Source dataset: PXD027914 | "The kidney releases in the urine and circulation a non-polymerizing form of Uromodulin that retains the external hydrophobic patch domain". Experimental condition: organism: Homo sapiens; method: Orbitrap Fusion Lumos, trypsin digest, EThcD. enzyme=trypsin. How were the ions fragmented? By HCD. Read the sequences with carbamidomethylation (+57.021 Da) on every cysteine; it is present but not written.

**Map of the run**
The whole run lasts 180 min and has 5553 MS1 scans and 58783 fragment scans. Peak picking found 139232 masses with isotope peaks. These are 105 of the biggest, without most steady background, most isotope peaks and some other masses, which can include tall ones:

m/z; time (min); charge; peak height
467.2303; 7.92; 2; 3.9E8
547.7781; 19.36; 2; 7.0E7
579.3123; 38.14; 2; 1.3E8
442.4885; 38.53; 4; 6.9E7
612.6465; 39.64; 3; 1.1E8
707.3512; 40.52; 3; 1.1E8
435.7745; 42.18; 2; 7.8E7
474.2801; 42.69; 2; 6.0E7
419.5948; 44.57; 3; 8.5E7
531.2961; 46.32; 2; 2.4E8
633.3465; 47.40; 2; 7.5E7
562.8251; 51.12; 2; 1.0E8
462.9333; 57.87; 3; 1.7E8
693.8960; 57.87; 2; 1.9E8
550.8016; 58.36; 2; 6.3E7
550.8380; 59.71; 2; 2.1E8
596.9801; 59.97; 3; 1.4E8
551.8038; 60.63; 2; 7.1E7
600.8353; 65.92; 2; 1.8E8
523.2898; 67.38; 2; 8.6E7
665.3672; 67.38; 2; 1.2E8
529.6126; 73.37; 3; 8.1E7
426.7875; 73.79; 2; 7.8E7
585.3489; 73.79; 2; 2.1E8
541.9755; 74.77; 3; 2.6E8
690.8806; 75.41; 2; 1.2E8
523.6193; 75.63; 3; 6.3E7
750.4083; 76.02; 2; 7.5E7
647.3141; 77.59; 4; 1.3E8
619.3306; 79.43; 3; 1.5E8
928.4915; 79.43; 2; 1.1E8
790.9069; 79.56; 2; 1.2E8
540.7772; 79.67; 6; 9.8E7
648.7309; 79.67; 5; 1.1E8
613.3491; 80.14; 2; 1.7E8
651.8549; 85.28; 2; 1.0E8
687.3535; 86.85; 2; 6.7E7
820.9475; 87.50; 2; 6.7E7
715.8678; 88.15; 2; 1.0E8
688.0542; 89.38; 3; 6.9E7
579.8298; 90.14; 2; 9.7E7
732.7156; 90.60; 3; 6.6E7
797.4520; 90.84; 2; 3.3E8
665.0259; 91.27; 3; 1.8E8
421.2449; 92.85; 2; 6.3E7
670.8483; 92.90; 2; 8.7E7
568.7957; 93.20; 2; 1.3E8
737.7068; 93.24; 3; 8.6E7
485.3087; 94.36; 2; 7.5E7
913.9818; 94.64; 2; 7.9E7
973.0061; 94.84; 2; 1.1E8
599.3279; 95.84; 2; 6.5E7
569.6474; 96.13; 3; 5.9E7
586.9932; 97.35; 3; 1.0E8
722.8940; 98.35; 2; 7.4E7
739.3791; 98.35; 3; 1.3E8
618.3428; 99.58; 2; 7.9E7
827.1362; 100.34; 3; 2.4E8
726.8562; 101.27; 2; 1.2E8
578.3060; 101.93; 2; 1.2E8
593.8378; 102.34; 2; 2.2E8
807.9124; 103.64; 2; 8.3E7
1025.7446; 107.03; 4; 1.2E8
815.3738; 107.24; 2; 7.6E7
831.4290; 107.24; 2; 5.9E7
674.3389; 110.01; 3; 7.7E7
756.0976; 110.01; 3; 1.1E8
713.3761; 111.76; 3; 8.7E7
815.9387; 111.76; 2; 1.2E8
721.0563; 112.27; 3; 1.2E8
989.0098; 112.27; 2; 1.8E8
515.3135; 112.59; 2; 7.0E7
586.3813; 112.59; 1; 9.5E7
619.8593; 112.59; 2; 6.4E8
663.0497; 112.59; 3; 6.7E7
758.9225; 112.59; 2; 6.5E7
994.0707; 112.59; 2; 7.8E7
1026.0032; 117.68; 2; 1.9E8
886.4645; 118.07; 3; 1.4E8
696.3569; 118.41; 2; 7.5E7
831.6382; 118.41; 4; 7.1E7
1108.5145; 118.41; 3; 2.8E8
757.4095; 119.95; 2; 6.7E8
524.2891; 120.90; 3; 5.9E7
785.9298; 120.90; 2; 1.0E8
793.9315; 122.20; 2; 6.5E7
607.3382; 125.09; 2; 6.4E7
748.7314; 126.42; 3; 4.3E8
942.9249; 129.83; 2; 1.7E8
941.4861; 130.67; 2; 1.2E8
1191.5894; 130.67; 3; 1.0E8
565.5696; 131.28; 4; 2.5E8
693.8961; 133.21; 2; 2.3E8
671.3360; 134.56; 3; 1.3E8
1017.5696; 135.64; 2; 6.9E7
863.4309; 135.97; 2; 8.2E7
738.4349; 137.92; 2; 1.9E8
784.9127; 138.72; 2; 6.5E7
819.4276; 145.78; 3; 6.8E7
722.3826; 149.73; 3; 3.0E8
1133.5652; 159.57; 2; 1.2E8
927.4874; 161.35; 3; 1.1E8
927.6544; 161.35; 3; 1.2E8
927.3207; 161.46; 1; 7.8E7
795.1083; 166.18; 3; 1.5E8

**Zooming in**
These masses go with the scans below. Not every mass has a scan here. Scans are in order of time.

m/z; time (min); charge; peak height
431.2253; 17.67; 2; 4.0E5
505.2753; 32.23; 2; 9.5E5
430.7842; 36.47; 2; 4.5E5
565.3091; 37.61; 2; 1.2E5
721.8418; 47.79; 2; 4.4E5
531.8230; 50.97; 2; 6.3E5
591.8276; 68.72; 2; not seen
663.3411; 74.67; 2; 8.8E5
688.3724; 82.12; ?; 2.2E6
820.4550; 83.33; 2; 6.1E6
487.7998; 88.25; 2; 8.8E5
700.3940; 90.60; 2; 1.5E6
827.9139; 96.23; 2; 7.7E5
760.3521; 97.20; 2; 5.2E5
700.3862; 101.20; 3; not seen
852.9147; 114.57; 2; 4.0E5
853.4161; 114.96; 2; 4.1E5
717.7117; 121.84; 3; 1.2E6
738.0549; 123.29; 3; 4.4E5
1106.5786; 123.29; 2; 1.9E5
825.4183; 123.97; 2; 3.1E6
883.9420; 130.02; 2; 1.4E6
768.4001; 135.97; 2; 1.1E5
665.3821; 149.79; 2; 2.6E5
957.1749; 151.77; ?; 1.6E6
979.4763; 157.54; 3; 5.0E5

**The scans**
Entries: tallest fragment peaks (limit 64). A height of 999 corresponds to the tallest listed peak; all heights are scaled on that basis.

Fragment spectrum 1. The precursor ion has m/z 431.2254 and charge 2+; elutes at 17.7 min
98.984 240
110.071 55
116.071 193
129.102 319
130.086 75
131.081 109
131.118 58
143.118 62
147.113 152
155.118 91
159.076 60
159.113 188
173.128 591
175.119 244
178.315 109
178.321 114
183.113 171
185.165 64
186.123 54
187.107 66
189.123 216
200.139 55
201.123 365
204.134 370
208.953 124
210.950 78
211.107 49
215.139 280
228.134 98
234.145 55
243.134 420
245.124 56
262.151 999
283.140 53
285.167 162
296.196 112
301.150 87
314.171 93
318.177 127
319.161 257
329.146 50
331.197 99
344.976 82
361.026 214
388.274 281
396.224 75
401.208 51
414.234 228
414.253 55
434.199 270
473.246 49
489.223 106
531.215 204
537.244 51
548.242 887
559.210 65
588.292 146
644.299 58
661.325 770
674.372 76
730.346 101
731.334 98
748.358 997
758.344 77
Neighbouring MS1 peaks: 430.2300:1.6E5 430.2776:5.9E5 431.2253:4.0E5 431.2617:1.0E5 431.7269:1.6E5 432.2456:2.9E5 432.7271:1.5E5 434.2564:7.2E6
Ion assignments: {"y1": 175.119, "y2": 262.151, "y4": 434.199, "y5": 548.242, "y6": 661.325, "y7": 748.358, "b2": 201.123, "y2-NH3": 245.124, "y5-NH3": 531.215, "y6-NH3": 644.299, "y7-H2O": 730.346, "y7-NH3": 731.334, "b2-H2O": 183.113, "b3-H2O": 296.196, "a2": 173.128, "int. LN-CO": 200.139, "int. LN": 228.134}
Best candidate: LSLNGDSR
Est. probability: 95%

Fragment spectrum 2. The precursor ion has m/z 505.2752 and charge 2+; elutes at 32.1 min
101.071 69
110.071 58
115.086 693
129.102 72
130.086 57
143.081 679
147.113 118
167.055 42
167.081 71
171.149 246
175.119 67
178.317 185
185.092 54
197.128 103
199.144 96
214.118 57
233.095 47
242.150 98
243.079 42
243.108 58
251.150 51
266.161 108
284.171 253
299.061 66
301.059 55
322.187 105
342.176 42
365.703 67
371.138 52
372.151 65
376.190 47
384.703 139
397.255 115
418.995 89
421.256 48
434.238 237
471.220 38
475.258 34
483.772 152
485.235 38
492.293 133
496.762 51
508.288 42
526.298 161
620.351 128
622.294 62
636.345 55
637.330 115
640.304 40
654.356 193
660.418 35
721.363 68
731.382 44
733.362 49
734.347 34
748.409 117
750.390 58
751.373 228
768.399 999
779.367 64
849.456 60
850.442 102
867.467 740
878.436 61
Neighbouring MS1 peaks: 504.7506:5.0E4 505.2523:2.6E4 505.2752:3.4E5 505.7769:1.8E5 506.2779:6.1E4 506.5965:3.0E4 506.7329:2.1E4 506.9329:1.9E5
Ion assignments: {"y1": 147.113, "y2": 284.171, "y3": 397.255, "y4": 526.298, "y5": 654.356, "y6": 768.399, "y6(2+)": 384.703, "y7": 867.467, "y7(2+)": 434.238, "b1": 143.081, "b2": 242.150, "y1-H2O": 129.102, "y1-NH3": 130.086, "y2-H2O": 266.161, "y4-H2O": 508.288, "y5-H2O": 636.345, "y5-NH3": 637.330, "y6-H2O": 750.390, "y6-NH3": 751.373, "y6-NH3(2+)": 376.190, "y7-H2O": 849.456, "y7-NH3": 850.442, "a1": 115.086, "prec-NH3(2+)": 496.762, "int. VN": 214.118, "int. NQ": 243.108, "int. LH": 251.150, "int. VNQ": 342.176, "int. NQE": 372.151, "int. VNQE": 471.220, "int. NQEL": 485.235, "imm(Q)": 101.071, "imm(H)": 110.071}
Best candidate: [Carbamyl]-VVNQELHK
Est. probability: 85%

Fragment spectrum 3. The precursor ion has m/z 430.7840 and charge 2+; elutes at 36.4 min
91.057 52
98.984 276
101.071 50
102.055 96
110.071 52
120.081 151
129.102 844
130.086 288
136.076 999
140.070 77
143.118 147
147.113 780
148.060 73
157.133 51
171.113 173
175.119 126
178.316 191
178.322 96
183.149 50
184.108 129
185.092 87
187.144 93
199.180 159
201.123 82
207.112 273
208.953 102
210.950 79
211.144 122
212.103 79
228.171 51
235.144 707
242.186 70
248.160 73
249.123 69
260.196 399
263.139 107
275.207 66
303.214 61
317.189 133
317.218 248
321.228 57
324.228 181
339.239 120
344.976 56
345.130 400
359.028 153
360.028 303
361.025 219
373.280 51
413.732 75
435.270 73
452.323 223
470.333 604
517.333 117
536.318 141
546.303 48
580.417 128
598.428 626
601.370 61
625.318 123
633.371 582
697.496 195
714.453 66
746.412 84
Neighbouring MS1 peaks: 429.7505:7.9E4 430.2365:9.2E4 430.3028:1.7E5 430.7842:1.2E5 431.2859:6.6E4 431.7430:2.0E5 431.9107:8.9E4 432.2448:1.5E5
Ion assignments: {"y1": 147.113, "y2": 260.196, "y3": 373.280, "y4": 470.333, "y5": 598.428, "y6": 697.496, "b2": 263.139, "b5": 601.370, "b6": 714.453, "y1-H2O": 129.102, "y1-NH3": 130.086, "y2-H2O": 242.186, "y4-H2O": 452.323, "a2": 235.144, "int. PLL": 324.228, "int. KPL": 339.239, "imm(Y)": 136.076}
Best candidate: YVKPLLK
Est. probability: 99%

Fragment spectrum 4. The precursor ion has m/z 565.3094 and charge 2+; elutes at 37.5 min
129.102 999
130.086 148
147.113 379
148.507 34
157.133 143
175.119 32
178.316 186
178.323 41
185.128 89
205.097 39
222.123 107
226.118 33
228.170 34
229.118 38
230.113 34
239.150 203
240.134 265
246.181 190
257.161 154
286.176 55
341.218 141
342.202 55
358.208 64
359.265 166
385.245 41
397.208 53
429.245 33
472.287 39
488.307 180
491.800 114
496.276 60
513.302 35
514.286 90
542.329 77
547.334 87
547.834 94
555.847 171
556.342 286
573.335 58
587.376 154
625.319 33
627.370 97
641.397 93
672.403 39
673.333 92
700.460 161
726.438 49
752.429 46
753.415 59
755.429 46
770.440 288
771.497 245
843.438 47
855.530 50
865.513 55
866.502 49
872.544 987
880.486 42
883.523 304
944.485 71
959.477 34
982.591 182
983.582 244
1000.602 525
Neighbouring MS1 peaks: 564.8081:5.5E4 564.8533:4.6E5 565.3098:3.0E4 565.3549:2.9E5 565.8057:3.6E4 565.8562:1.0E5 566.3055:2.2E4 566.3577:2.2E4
Ion assignments: {"y1": 147.113, "y3": 341.218, "y6": 673.333, "y8": 843.438, "y9": 944.485, "b2": 185.128, "b3": 286.176, "y1-H2O": 129.102, "y1-NH3": 130.086, "y9-CH4SO": 880.486, "a2": 157.133}
Best candidate: AITGINAM[Oxidation]PPK as its M+1 isotope
Est. probability: 30%
Could also be: AITGINSMPPK as its M+1 isotope, 20%; AITGLNAM[Oxidation]PPK as its M+1 isotope, 10%

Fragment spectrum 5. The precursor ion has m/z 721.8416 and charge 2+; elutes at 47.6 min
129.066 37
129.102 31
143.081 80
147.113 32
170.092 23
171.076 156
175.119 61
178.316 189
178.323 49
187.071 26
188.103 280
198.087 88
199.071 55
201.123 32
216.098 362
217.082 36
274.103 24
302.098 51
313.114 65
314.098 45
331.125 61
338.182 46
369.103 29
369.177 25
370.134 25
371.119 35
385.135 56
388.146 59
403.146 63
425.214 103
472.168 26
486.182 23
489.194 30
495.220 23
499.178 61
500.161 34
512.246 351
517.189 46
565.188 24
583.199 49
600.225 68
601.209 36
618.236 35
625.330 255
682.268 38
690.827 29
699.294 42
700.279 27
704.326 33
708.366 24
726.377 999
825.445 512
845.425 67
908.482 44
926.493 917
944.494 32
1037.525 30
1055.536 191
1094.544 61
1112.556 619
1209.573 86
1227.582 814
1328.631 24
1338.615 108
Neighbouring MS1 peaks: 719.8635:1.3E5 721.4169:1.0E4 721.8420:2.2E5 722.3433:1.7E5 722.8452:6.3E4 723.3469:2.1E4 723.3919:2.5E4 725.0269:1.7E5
Ion assignments: {"y1": 175.119, "y2": 338.182, "y3": 425.214, "y4": 512.246, "y5": 625.330, "y6": 726.377, "y7": 825.445, "y8": 926.493, "y9": 1055.536, "y10": 1112.556, "y11": 1227.582, "y12": 1328.631, "b2": 216.098, "b3": 331.125, "b4": 388.146, "b5": 517.189, "b6": 618.236, "y4-NH3": 495.220, "y6-H2O": 708.366, "y8-H2O": 908.482, "y9-H2O": 1037.525, "y10-H2O": 1094.544, "y11-H2O": 1209.573, "b2-H2O": 198.087, "b2-NH3": 199.071, "b3-H2O": 313.114, "b3-NH3": 314.098, "b4-H2O": 370.134, "b4-NH3": 371.119, "b5-H2O": 499.178, "b5-NH3": 500.161, "b6-H2O": 600.225, "b6-NH3": 601.209, "b7-H2O": 699.294, "b7-NH3": 700.279, "a2": 188.103, "a5": 489.194, "int. GE": 187.071, "int. TV": 201.123, "int. TD": 217.082, "int. TDG": 274.103, "int. DGE": 302.098, "int. TDGE": 403.146}
Best candidate: NTDGETVTLSSYR
Est. probability: 99%

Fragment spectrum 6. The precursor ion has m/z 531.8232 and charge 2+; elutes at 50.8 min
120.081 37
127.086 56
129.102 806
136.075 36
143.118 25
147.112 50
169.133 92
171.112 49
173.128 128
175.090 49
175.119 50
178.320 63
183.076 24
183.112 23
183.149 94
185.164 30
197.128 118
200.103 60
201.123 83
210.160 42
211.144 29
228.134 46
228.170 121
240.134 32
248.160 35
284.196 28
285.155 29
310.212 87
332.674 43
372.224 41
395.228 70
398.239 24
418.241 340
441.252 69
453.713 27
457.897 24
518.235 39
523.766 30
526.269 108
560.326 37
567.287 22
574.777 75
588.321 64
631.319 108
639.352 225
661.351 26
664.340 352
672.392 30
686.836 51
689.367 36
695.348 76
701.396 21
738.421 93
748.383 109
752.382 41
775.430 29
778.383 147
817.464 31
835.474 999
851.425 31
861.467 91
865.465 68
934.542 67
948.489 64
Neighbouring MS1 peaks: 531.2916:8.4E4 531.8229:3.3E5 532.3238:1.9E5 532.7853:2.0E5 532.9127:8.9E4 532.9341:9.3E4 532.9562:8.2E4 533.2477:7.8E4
Ion assignments: {"y1": 147.112, "y2": 248.160, "y3": 395.228, "y4": 526.269, "y5": 639.352, "y6": 738.421, "y7": 835.474, "y7(2+)": 418.241, "y8": 934.542, "b2": 228.170, "y1-H2O": 129.102, "y7-H2O": 817.464, "b2-H2O": 210.160, "b2-NH3": 211.144, "int. PVI": 310.212, "int. PVIM": 441.252, "int. PVIMF": 588.321, "int. PVIMFT": 689.367, "imm(F)": 120.081}
Best candidate: KVPVIMFTK
Est. probability: 99%

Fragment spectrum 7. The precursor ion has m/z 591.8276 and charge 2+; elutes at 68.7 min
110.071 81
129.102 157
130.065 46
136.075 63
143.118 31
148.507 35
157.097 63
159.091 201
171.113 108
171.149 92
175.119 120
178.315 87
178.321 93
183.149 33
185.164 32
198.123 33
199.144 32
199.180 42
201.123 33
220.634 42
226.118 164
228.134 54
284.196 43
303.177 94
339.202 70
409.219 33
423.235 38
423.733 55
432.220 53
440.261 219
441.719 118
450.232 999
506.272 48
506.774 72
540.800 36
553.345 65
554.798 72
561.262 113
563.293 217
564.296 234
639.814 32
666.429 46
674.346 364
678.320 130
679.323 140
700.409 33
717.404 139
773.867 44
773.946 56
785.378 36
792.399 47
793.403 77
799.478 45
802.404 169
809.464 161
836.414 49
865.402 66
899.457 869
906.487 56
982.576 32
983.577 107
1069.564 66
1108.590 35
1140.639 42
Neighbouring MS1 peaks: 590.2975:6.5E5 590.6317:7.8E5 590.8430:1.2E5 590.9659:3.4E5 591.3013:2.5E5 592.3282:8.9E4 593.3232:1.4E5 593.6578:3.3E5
Ion assignments: {"y1": 175.119, "y2": 303.177, "y3": 432.220, "y4": 561.262, "y5": 674.346, "y6": 802.404, "y7": 899.457, "y7(2+)": 450.232, "y8(2+)": 506.774, "y9": 1069.564, "b2": 171.113, "b3": 284.196, "y6-NH3": 785.378, "y7-NH3(2+)": 441.719, "a2": 143.118, "int. PQ-CO": 198.123, "int. PQ": 226.118, "int. LPQ": 339.202}
Best candidate: LGLPQLEEQR
Est. probability: 70%
Could also be: LGLPQIEEQR, 30%
Probably co-isolated: VGQLHEQLWDGPYAR, 3+, precursor 590.30. Ions: b2 157.097, y3 409.219, y4 506.272, y5 563.293, y6 678.320, b7 792.399

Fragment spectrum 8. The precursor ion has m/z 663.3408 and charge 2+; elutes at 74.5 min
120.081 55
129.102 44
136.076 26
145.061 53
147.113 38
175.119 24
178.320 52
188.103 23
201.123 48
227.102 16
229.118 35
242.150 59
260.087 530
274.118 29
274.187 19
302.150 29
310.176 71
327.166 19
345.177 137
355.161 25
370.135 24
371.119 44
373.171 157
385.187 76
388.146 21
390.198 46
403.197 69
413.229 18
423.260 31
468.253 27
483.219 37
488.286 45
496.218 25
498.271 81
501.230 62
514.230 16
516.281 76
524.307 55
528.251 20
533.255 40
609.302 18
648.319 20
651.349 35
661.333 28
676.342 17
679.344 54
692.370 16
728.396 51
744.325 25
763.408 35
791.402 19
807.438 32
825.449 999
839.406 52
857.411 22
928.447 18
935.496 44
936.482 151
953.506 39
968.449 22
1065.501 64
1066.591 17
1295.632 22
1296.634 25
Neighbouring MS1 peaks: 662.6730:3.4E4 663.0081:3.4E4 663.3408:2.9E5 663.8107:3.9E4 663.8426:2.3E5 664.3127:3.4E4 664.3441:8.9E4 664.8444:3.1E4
Ion assignments: {"y1": 147.113, "y2": 310.176, "y3": 423.260, "y4": 524.307, "y6": 728.396, "y7": 825.449, "y7(2+)": 413.229, "y8": 953.506, "y9": 1066.591, "b2": 145.061, "b3": 260.087, "b4": 373.171, "b5": 501.230, "y1-H2O": 129.102, "y7-H2O": 807.438, "y8-H2O": 935.496, "y8-NH3": 936.482, "y8-H2O(2+)": 468.253, "b4-H2O": 355.161, "b5-H2O": 483.219, "a4": 345.177, "int. DL-CO": 201.123, "int. DL": 229.118, "int. LQ": 242.150, "int. PGF": 302.150, "int. PGFT": 403.197, "int. PGFTI": 516.281, "int. PGFTIY": 679.344, "imm(F)": 120.081, "imm(Y)": 136.076}
Best candidate: SGDLQPGFTIYK
Est. probability: 99%

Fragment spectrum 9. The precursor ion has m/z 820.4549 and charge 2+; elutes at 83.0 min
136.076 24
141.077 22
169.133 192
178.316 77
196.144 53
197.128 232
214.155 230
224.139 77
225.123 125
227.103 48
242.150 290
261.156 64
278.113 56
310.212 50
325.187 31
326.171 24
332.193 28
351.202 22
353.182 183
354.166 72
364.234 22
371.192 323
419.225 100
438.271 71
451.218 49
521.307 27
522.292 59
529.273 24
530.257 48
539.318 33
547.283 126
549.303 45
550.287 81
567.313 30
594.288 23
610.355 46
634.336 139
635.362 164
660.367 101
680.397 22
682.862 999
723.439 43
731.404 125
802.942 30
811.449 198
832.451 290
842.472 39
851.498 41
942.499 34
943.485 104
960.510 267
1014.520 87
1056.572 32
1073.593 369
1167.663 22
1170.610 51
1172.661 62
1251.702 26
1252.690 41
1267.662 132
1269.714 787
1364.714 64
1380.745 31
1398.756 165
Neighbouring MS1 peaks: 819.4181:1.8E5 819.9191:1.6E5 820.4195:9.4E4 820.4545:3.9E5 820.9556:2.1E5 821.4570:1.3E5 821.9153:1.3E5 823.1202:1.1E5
Ion assignments: {"y2": 261.156, "y3": 332.193, "y4": 419.225, "y5": 547.283, "y6": 660.367, "y7": 731.404, "y8": 832.451, "y9": 960.510, "y10": 1073.593, "y11": 1172.661, "y12": 1269.714, "y12(2+)": 635.362, "y13": 1398.756, "b2": 242.150, "b3": 371.192, "b5": 567.313, "b6": 680.397, "y5-H2O": 529.273, "y5-NH3": 530.257, "y9-H2O": 942.499, "y9-NH3": 943.485, "y10-NH3": 1056.572, "y12-H2O": 1251.702, "y12-NH3": 1252.690, "y13-H2O": 1380.745, "b2-H2O": 224.139, "b2-NH3": 225.123, "b3-H2O": 353.182, "b3-NH3": 354.166, "b4-NH3": 451.218, "b5-H2O": 549.303, "b5-NH3": 550.287, "a2": 214.155, "a5": 539.318, "prec-H2O(2+)": 811.449, "int. PV-CO": 169.133, "int. PV": 197.128, "int. EP": 227.103, "int. PVL": 310.212, "int. EPV": 326.171, "int. PVLQ": 438.271, "int. PVLQTA": 610.355}
Best candidate: QLEPVLQTAIQSANK
Est. probability: 99%
Probably co-isolated: YNPPGVGDSQLELPR, 2+, precursor 821.42. Ions: b2 278.113, y7 842.472, y9 1014.520, y11 1170.610, y12 1267.662, y13 1364.714

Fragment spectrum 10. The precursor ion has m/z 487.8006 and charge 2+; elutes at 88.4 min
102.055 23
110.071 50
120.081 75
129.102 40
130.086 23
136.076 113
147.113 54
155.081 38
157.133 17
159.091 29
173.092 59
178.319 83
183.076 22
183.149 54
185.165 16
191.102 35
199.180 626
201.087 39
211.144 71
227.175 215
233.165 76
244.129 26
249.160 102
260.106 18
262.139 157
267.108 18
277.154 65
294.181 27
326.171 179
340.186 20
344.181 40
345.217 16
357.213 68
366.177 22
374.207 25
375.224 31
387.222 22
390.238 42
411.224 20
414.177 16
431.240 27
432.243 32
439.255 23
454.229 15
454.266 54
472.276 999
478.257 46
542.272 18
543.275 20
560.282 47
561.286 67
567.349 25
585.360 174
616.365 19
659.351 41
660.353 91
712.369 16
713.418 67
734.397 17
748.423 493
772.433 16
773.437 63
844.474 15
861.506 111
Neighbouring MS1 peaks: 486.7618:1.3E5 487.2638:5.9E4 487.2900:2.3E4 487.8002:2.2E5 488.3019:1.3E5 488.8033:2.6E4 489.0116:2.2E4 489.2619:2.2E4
Ion assignments: {"y1": 147.113, "y2": 262.139, "y3": 375.224, "y4": 472.276, "y5": 585.360, "y6": 748.423, "y7": 861.506, "b2": 227.175, "b3": 390.238, "y1-H2O": 129.102, "y1-NH3": 130.086, "y2-H2O": 244.129, "y3-H2O": 357.213, "y4-H2O": 454.266, "y5-H2O": 567.349, "y7-NH3": 844.474, "a2": 199.180, "int. LP-CO": 183.149, "int. LP": 211.144, "int. LY-CO": 249.160, "int. LY": 277.154, "int. PLD": 326.171, "int. YLP": 374.207, "int. LPLD": 439.255, "imm(Y)": 136.076}
Best candidate: LLYLPLDK
Est. probability: 99%

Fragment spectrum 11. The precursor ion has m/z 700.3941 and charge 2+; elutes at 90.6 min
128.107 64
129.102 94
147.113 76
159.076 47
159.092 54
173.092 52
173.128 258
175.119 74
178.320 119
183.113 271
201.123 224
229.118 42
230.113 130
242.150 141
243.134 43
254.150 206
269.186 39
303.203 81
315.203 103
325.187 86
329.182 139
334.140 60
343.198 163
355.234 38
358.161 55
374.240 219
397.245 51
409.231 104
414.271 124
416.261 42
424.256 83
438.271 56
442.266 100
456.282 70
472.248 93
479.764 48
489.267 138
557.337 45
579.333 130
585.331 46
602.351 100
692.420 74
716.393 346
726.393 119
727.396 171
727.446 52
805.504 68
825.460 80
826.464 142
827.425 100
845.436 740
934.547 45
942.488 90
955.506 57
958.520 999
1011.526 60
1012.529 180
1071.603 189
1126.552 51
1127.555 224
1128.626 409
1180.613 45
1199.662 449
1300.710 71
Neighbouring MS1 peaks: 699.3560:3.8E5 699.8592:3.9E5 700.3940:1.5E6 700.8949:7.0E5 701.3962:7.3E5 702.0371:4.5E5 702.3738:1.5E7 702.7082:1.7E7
Ion assignments: {"y1": 147.113, "y3": 303.203, "y4": 374.240, "y5": 489.267, "y6": 602.351, "y7": 716.393, "y8": 845.436, "y9": 958.520, "y9(2+)": 479.764, "y10": 1071.603, "y11": 1128.626, "y12": 1199.662, "y13": 1300.710, "b2": 201.123, "b4": 329.182, "b5": 442.266, "y1-H2O": 129.102, "y8-H2O": 827.425, "b2-H2O": 183.113, "b3-H2O": 254.150, "b5-H2O": 424.256, "a2": 173.128, "a5": 414.271, "int. TA": 173.092, "int. LD": 229.118, "int. TAG": 230.113, "int. AGL": 242.150, "int. LE": 243.134, "int. TAGL": 343.198, "int. AGLL": 355.234}
Best candidate: VTAGLLENLDAGVK
Est. probability: 99%
Probably co-isolated: ASLDGEVFYLQR, 2+, precursor 699.36. Ions: b2 159.076, y1 175.119, y3 416.261, y5 726.393, y6 825.460, y8 1011.526, y9 1126.552

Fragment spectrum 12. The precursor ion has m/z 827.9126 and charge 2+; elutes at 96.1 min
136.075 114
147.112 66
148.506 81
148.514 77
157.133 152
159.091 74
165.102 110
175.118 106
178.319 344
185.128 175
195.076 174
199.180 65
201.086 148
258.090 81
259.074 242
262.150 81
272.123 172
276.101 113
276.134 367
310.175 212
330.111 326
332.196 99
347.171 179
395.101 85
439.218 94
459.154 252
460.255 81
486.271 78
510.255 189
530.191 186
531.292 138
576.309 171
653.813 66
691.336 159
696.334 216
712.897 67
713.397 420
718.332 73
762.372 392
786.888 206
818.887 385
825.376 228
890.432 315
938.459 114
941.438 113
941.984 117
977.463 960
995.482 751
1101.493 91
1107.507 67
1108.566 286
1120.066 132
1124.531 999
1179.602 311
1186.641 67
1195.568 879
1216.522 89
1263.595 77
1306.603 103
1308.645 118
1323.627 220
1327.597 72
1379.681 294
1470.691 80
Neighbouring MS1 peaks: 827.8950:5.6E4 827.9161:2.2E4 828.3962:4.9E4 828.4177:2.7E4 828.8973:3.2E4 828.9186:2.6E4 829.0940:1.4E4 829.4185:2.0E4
Ion assignments: {"y1": 175.118, "y2": 262.150, "y5": 576.309, "y6": 691.336, "y7": 762.372, "y8": 890.432, "y9": 977.463, "y10": 1124.531, "y11": 1195.568, "y12": 1323.627, "y13": 1470.691, "b2": 185.128, "b3": 332.196, "b4": 460.255, "b5": 531.292, "y10-NH3": 1107.507, "y12-NH3": 1306.603, "a2": 157.133, "int. FQA": 347.171}
Best candidate: ALFQAFSQADNSLSR
Est. probability: 99%

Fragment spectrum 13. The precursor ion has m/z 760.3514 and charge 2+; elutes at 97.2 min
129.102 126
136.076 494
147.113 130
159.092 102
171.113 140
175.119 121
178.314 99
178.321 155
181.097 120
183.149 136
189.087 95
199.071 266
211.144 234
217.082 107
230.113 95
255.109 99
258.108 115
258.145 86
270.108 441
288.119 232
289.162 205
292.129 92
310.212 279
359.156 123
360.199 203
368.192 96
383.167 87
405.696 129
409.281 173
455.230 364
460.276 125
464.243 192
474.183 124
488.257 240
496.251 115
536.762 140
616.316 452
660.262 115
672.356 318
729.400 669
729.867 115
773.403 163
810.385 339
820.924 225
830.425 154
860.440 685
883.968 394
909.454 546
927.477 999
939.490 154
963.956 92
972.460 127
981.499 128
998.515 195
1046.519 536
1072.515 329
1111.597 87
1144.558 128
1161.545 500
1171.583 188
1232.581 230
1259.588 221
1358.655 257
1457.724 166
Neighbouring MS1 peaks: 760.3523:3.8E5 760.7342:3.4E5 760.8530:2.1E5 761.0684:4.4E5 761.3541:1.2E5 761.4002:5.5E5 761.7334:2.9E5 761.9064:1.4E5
Ion assignments: {"y1": 175.119, "y3": 289.162, "y4": 360.199, "y5": 488.257, "y6": 616.316, "y7": 729.400, "y8": 860.440, "y9": 1046.519, "y10": 1161.545, "y11": 1232.581, "b2": 217.082, "b3": 288.119, "b4": 359.156, "b5": 474.183, "b6": 660.262, "b2-H2O": 199.071, "b3-H2O": 270.108, "a2": 189.087, "int. AAD": 258.108, "imm(W)": 159.092}
Best candidate: DTAADWMLQQAGGR
Est. probability: 99%
Probably co-isolated: LGGGTQPLVVVDYAHTPDALEK, 3+, precursor 760.74. Ions: y1 147.113, b2 171.113, y4 460.276, y6 672.356, y7 773.403, y9 981.499, y10 1144.558, y11 1259.588, y12 1358.655, y13 1457.724

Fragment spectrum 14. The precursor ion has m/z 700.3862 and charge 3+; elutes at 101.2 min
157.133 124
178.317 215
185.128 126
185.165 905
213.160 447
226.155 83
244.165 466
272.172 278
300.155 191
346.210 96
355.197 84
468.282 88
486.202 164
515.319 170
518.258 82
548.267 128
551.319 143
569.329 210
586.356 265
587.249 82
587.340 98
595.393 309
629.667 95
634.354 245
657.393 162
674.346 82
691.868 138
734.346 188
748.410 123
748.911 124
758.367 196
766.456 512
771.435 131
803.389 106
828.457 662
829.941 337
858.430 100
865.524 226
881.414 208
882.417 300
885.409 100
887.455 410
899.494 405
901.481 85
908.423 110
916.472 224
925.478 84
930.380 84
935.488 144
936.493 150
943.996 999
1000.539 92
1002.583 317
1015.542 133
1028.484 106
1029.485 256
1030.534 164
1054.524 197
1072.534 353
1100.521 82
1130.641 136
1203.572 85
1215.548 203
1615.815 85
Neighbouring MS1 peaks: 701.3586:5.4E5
Ion assignments: {"y2": 272.172, "y5": 595.393, "y7": 766.456, "y8": 865.524, "y9": 1002.583, "y10": 1130.641, "y11(2+)": 634.354, "y12(2+)": 691.868, "y13(2+)": 748.410, "y14(2+)": 829.941, "y15(2+)": 887.455, "y16(2+)": 943.996, "y16(3+)": 629.667, "y17(2+)": 1000.539, "b2": 213.160, "y16-NH3(2+)": 935.488, "a2": 185.165, "y13(2+) M+1": 748.911}
Best candidate: VILDYLDHQHVGNPLIPR
Est. probability: 99%
Probably co-isolated: LGTTLTPMGAEMAGNAAGTIPK, 3+, precursor 701.36. Ions: y2 244.165, y5 515.319, y6 586.356, b6 587.340, y7 657.393, y8 771.435, y9 828.457, y10 899.494, y11 1030.534, b11 1072.534, b12 1203.572

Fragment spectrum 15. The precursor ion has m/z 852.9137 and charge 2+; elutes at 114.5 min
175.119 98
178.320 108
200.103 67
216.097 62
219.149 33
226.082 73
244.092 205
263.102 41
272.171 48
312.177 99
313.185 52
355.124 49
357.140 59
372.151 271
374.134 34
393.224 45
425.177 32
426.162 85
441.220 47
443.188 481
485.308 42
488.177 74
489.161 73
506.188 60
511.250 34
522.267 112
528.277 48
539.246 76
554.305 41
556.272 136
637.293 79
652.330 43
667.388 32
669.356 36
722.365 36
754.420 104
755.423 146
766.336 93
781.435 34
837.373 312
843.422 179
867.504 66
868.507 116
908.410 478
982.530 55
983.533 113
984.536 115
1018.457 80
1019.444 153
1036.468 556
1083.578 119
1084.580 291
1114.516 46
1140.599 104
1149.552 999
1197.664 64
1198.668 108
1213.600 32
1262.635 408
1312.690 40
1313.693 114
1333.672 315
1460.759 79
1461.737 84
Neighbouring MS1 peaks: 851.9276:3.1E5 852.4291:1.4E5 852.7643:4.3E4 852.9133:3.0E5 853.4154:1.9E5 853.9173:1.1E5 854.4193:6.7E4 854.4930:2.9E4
Ion assignments: {"y1": 175.119, "y3": 393.224, "y4": 522.267, "y5": 637.293, "y6": 766.336, "y7": 837.373, "y8": 908.410, "y9": 1036.468, "y10": 1149.552, "y11": 1262.635, "y12": 1333.672, "y13": 1461.737, "b2": 244.092, "b3": 372.151, "b4": 443.188, "b5": 556.272, "b6": 669.356, "y9-H2O": 1018.457, "y9-NH3": 1019.444, "y13-H2O(2+)": 722.365, "b2-H2O": 226.082, "b3-NH3": 355.124, "b4-H2O": 425.177, "b4-NH3": 426.162, "b5-NH3": 539.246, "b6-NH3": 652.330, "a2": 216.097, "a5": 528.277, "int. QA": 200.103, "int. QAI": 313.185}
Best candidate: NEQAILQAAEDEFAR
Est. probability: 75%
Could also be: NEQAIIQAAEDEFAR, 25%

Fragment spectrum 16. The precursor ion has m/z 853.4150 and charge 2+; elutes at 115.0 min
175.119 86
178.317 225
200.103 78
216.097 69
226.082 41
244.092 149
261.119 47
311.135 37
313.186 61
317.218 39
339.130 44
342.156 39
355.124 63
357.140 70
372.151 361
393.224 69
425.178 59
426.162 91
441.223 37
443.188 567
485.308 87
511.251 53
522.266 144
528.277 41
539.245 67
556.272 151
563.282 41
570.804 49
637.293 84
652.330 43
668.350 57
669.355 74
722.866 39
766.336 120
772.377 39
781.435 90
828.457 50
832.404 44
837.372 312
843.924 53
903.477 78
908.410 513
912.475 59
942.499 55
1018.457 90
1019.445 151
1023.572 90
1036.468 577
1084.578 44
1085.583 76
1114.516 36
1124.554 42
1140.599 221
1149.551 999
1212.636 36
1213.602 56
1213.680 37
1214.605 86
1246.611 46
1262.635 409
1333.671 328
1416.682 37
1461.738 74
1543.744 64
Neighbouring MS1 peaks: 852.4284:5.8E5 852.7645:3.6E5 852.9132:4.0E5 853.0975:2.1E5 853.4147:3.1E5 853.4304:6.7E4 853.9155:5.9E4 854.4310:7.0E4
Ion assignments: {"y1": 175.119, "y3": 393.224, "y4": 522.266, "y5": 637.293, "y6": 766.336, "y7": 837.372, "y8": 908.410, "y9": 1036.468, "y10": 1149.551, "y11": 1262.635, "y12": 1333.671, "y13": 1461.738, "b2": 244.092, "b3": 372.151, "b4": 443.188, "b5": 556.272, "b6": 669.355, "y9-H2O": 1018.457, "y9-NH3": 1019.445, "b2-H2O": 226.082, "b3-NH3": 355.124, "b4-H2O": 425.178, "b4-NH3": 426.162, "b5-NH3": 539.245, "b6-NH3": 652.330, "a2": 216.097, "a5": 528.277, "int. QA": 200.103, "int. QAI": 313.186}
Best candidate: NEQAILQAAEDEFAR as its M+1 isotope
Est. probability: 50%
Could also be: NEQAIIQAAEDEFAR as its M+1 isotope, 50%

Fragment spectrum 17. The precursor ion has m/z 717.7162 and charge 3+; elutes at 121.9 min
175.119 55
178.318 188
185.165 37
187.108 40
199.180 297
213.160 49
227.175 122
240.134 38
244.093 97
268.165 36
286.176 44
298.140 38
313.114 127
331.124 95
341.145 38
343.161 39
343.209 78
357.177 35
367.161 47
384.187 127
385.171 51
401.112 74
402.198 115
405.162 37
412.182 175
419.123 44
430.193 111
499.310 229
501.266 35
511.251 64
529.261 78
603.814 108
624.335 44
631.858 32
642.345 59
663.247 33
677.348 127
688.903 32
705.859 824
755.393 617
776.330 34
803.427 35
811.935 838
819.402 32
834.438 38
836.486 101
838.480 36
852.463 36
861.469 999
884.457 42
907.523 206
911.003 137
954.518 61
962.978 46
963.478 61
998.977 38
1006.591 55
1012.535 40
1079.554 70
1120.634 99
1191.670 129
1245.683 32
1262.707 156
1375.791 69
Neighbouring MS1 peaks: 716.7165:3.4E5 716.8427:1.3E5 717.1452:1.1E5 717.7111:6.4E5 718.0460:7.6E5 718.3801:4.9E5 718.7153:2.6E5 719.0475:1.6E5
Ion assignments: {"y7": 836.486, "y8": 907.523, "y9": 1006.591, "y10": 1120.634, "y11": 1191.670, "y12": 1262.707, "y12(2+)": 631.858, "y13": 1375.791, "y17(2+)": 962.978, "b2": 227.175, "b6": 776.330, "y12-NH3": 1245.683, "a2": 199.180, "y17(2+) M+1": 963.478}
Best candidate: LIEECMLAANVATAEFLKK
Est. probability: 90%
Probably co-isolated: AGDSVVLVGFGTFSVTDRPAR, 3+, precursor 717.71. Ions: y1 175.119, b3 244.093, b4 331.124, y3 343.209, b5 430.193, y4 499.310, b6 529.261, b7 642.345

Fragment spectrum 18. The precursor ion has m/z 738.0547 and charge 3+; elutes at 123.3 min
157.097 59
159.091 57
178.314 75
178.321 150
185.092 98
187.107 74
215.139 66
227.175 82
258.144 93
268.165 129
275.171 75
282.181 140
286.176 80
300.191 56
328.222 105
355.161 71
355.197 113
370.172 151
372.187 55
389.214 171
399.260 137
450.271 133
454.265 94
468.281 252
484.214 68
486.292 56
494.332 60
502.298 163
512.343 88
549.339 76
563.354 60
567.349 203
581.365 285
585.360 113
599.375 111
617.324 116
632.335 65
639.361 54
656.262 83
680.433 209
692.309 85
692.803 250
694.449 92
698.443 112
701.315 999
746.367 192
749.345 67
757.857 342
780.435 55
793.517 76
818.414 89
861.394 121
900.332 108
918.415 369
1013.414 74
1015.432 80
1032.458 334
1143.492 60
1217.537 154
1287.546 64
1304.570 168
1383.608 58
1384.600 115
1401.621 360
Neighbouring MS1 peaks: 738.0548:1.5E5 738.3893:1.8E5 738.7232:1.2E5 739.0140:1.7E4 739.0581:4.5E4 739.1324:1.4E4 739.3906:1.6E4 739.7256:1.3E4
Ion assignments: {"y2": 275.171, "y3": 389.214, "y4": 502.298, "y5": 617.324, "y6": 746.367, "y7": 861.394, "y8": 918.415, "y9": 1032.458, "y11": 1217.537, "y12": 1304.570, "y13": 1401.621, "y13(2+)": 701.315, "y14(2+)": 757.857, "b2": 187.107, "b3": 300.191, "b6": 585.360, "b7": 698.443, "y2-NH3": 258.144, "y3-NH3": 372.187, "y9-NH3": 1015.432, "y10-NH3": 1143.492, "y12-NH3": 1287.546, "y13-H2O": 1383.608, "y13-NH3": 1384.600, "y13-H2O(2+)": 692.309, "y13-NH3(2+)": 692.803, "y14-NH3(2+)": 749.345, "b3-H2O": 282.181, "b5-H2O": 454.265, "b6-H2O": 567.349, "b7-H2O": 680.433, "b8-H2O": 793.517, "int. PS-CO": 157.097, "int. PS": 185.092, "int. TL": 215.139, "int. LL": 227.175, "int. IAT-H2O": 268.165, "int. IAT": 286.176, "int. TLL": 328.222, "int. LPSG": 355.197, "int. PSGQ": 370.172, "int. IATL": 399.260, "int. PSGQN": 484.214}
Best candidate: VSIATLLLPSGQNGDEDLNQK
Est. probability: 99%

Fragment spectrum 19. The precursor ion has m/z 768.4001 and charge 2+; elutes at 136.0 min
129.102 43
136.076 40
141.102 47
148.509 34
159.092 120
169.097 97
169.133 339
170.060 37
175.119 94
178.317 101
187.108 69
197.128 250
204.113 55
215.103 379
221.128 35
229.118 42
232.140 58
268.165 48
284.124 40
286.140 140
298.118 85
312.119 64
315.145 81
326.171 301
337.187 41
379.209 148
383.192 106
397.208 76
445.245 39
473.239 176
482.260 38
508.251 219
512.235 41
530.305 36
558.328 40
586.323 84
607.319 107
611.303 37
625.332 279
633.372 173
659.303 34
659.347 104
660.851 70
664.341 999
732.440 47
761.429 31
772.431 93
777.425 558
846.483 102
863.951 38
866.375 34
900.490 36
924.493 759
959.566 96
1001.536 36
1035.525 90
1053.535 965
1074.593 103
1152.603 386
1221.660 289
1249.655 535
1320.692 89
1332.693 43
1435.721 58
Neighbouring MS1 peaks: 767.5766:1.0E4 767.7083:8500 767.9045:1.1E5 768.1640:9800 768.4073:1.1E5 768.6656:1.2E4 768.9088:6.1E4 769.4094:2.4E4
Ion assignments: {"y1": 175.119, "y2": 232.140, "y3": 379.209, "y4": 508.251, "y5": 607.319, "y6": 664.341, "y7": 777.425, "y8": 924.493, "y9": 1053.535, "y10": 1152.603, "y11": 1249.655, "y11(2+)": 625.332, "y12": 1320.692, "y12(2+)": 660.851, "y13": 1435.721, "b2": 215.103, "b3": 286.140, "b4": 383.192, "b5": 482.260, "b6": 611.303, "y9-H2O": 1035.525, "a2": 187.108, "int. AP-CO": 141.102, "int. AP": 169.097, "int. PV-CO": 169.133, "int. PV": 197.128, "int. VE": 229.118, "int. APV": 268.165, "int. DAP": 284.124, "int. PVE": 326.171, "int. APVE": 397.208, "int. PVEF": 473.239, "int. PVEFL": 586.323}
Best candidate: VDAPVEFLGVEFGR as its M+1 isotope
Est. probability: 90%

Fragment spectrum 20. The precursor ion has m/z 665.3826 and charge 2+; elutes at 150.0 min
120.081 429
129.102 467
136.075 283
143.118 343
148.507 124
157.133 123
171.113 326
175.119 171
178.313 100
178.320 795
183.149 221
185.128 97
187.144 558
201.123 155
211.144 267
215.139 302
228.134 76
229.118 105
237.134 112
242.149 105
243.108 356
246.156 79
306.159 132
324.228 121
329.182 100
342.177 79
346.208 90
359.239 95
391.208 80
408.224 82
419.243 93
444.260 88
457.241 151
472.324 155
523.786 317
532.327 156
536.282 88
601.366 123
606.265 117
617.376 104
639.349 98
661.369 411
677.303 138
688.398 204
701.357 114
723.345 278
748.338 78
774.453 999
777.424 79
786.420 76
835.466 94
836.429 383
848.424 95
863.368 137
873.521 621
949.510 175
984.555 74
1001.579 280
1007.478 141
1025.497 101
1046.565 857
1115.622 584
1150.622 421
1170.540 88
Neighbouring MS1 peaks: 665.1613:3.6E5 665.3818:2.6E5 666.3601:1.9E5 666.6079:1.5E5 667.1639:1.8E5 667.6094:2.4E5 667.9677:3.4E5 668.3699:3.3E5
Ion assignments: {"y1": 175.119, "y2": 306.159, "y3": 419.243, "y4": 532.327, "y5": 661.369, "y6": 774.453, "y7": 873.521, "y8": 1001.579, "y9": 1115.622, "b2": 215.139, "b3": 329.182, "b4": 457.241, "y8-NH3": 984.555, "a2": 187.144, "int. NQV": 342.177}
Best candidate: TLNQVIELLMR
Est. probability: 99%

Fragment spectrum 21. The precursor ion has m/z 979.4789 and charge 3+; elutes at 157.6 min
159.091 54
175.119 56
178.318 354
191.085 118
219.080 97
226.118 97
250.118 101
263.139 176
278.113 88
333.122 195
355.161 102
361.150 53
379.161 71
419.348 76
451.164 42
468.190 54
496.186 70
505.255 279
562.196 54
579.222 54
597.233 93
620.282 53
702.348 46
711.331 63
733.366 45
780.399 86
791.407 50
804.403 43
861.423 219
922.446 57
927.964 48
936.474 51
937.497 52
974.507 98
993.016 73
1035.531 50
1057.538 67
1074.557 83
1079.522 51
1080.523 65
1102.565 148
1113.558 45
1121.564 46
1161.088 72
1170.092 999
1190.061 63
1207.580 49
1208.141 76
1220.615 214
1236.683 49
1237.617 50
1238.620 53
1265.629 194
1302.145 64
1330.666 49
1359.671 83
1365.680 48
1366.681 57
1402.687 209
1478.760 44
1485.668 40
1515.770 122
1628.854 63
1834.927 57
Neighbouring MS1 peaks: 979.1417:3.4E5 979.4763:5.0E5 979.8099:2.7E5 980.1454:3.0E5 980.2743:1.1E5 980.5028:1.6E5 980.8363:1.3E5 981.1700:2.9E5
Ion assignments: {"y1": 175.119, "y4": 505.255, "y5": 620.282, "y6": 733.366, "y7": 804.403, "y8": 861.423, "y9": 974.507, "y10": 1102.565, "y11": 1265.629, "y12": 1402.687, "y13": 1515.770, "y14": 1628.854, "y16(2+)": 936.474, "y17(2+)": 993.016, "y18(2+)": 1057.538, "y19(2+)": 1121.564, "y20(2+)": 1170.092, "y21(2+)": 1220.615, "y22(2+)": 1302.145, "b2": 219.080, "b3": 333.122, "b4": 496.186, "b5": 597.233, "y16-NH3(2+)": 927.964, "y20-H2O(2+)": 1161.088, "b5-H2O": 579.222, "a2": 191.085, "a4": 468.190, "int. PQ": 226.118, "int. NY-CO": 250.118, "int. NY": 278.113, "int. PQE": 355.161, "int. NYT-H2O": 361.150, "int. NYT": 379.161, "int. PQEIQD": 711.331}
Best candidate: SMNYTPQEIQDLLHYQIGALDGICR as its M+1 isotope
Est. probability: 90%

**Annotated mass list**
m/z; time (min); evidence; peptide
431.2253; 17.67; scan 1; LSLNGDSR
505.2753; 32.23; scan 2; [Carbamyl]-VVNQELHK
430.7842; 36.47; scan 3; YVKPLLK
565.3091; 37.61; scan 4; AITGINAM[Oxidation]PPK as its M+1 isotope (only a guess)
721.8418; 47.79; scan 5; NTDGETVTLSSYR
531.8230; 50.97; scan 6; KVPVIMFTK
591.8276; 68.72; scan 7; LGLPQLEEQR (I or L uncertain)
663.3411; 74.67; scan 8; SGDLQPGFTIYK
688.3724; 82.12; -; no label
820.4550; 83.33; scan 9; QLEPVLQTAIQSANK
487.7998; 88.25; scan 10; LLYLPLDK
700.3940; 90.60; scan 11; VTAGLLENLDAGVK
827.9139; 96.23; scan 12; ALFQAFSQADNSLSR
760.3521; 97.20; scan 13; DTAADWMLQQAGGR
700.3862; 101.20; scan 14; VILDYLDHQHVGNPLIPR
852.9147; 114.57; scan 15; NEQAILQAAEDEFAR (I or L uncertain)
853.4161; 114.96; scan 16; NEQAILQAAEDEFAR as its M+1 isotope (I or L uncertain)
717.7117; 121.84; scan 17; LIEECMLAANVATAEFLKK
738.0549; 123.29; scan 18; VSIATLLLPSGQNGDEDLNQK
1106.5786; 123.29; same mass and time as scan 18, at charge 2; VSIATLLLPSGQNGDEDLNQK
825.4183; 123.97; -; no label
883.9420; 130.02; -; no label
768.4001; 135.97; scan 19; VDAPVEFLGVEFGR as its M+1 isotope
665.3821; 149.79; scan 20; TLNQVIELLMR
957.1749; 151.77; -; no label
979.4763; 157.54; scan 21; SMNYTPQEIQDLLHYQIGALDGICR as its M+1 isotope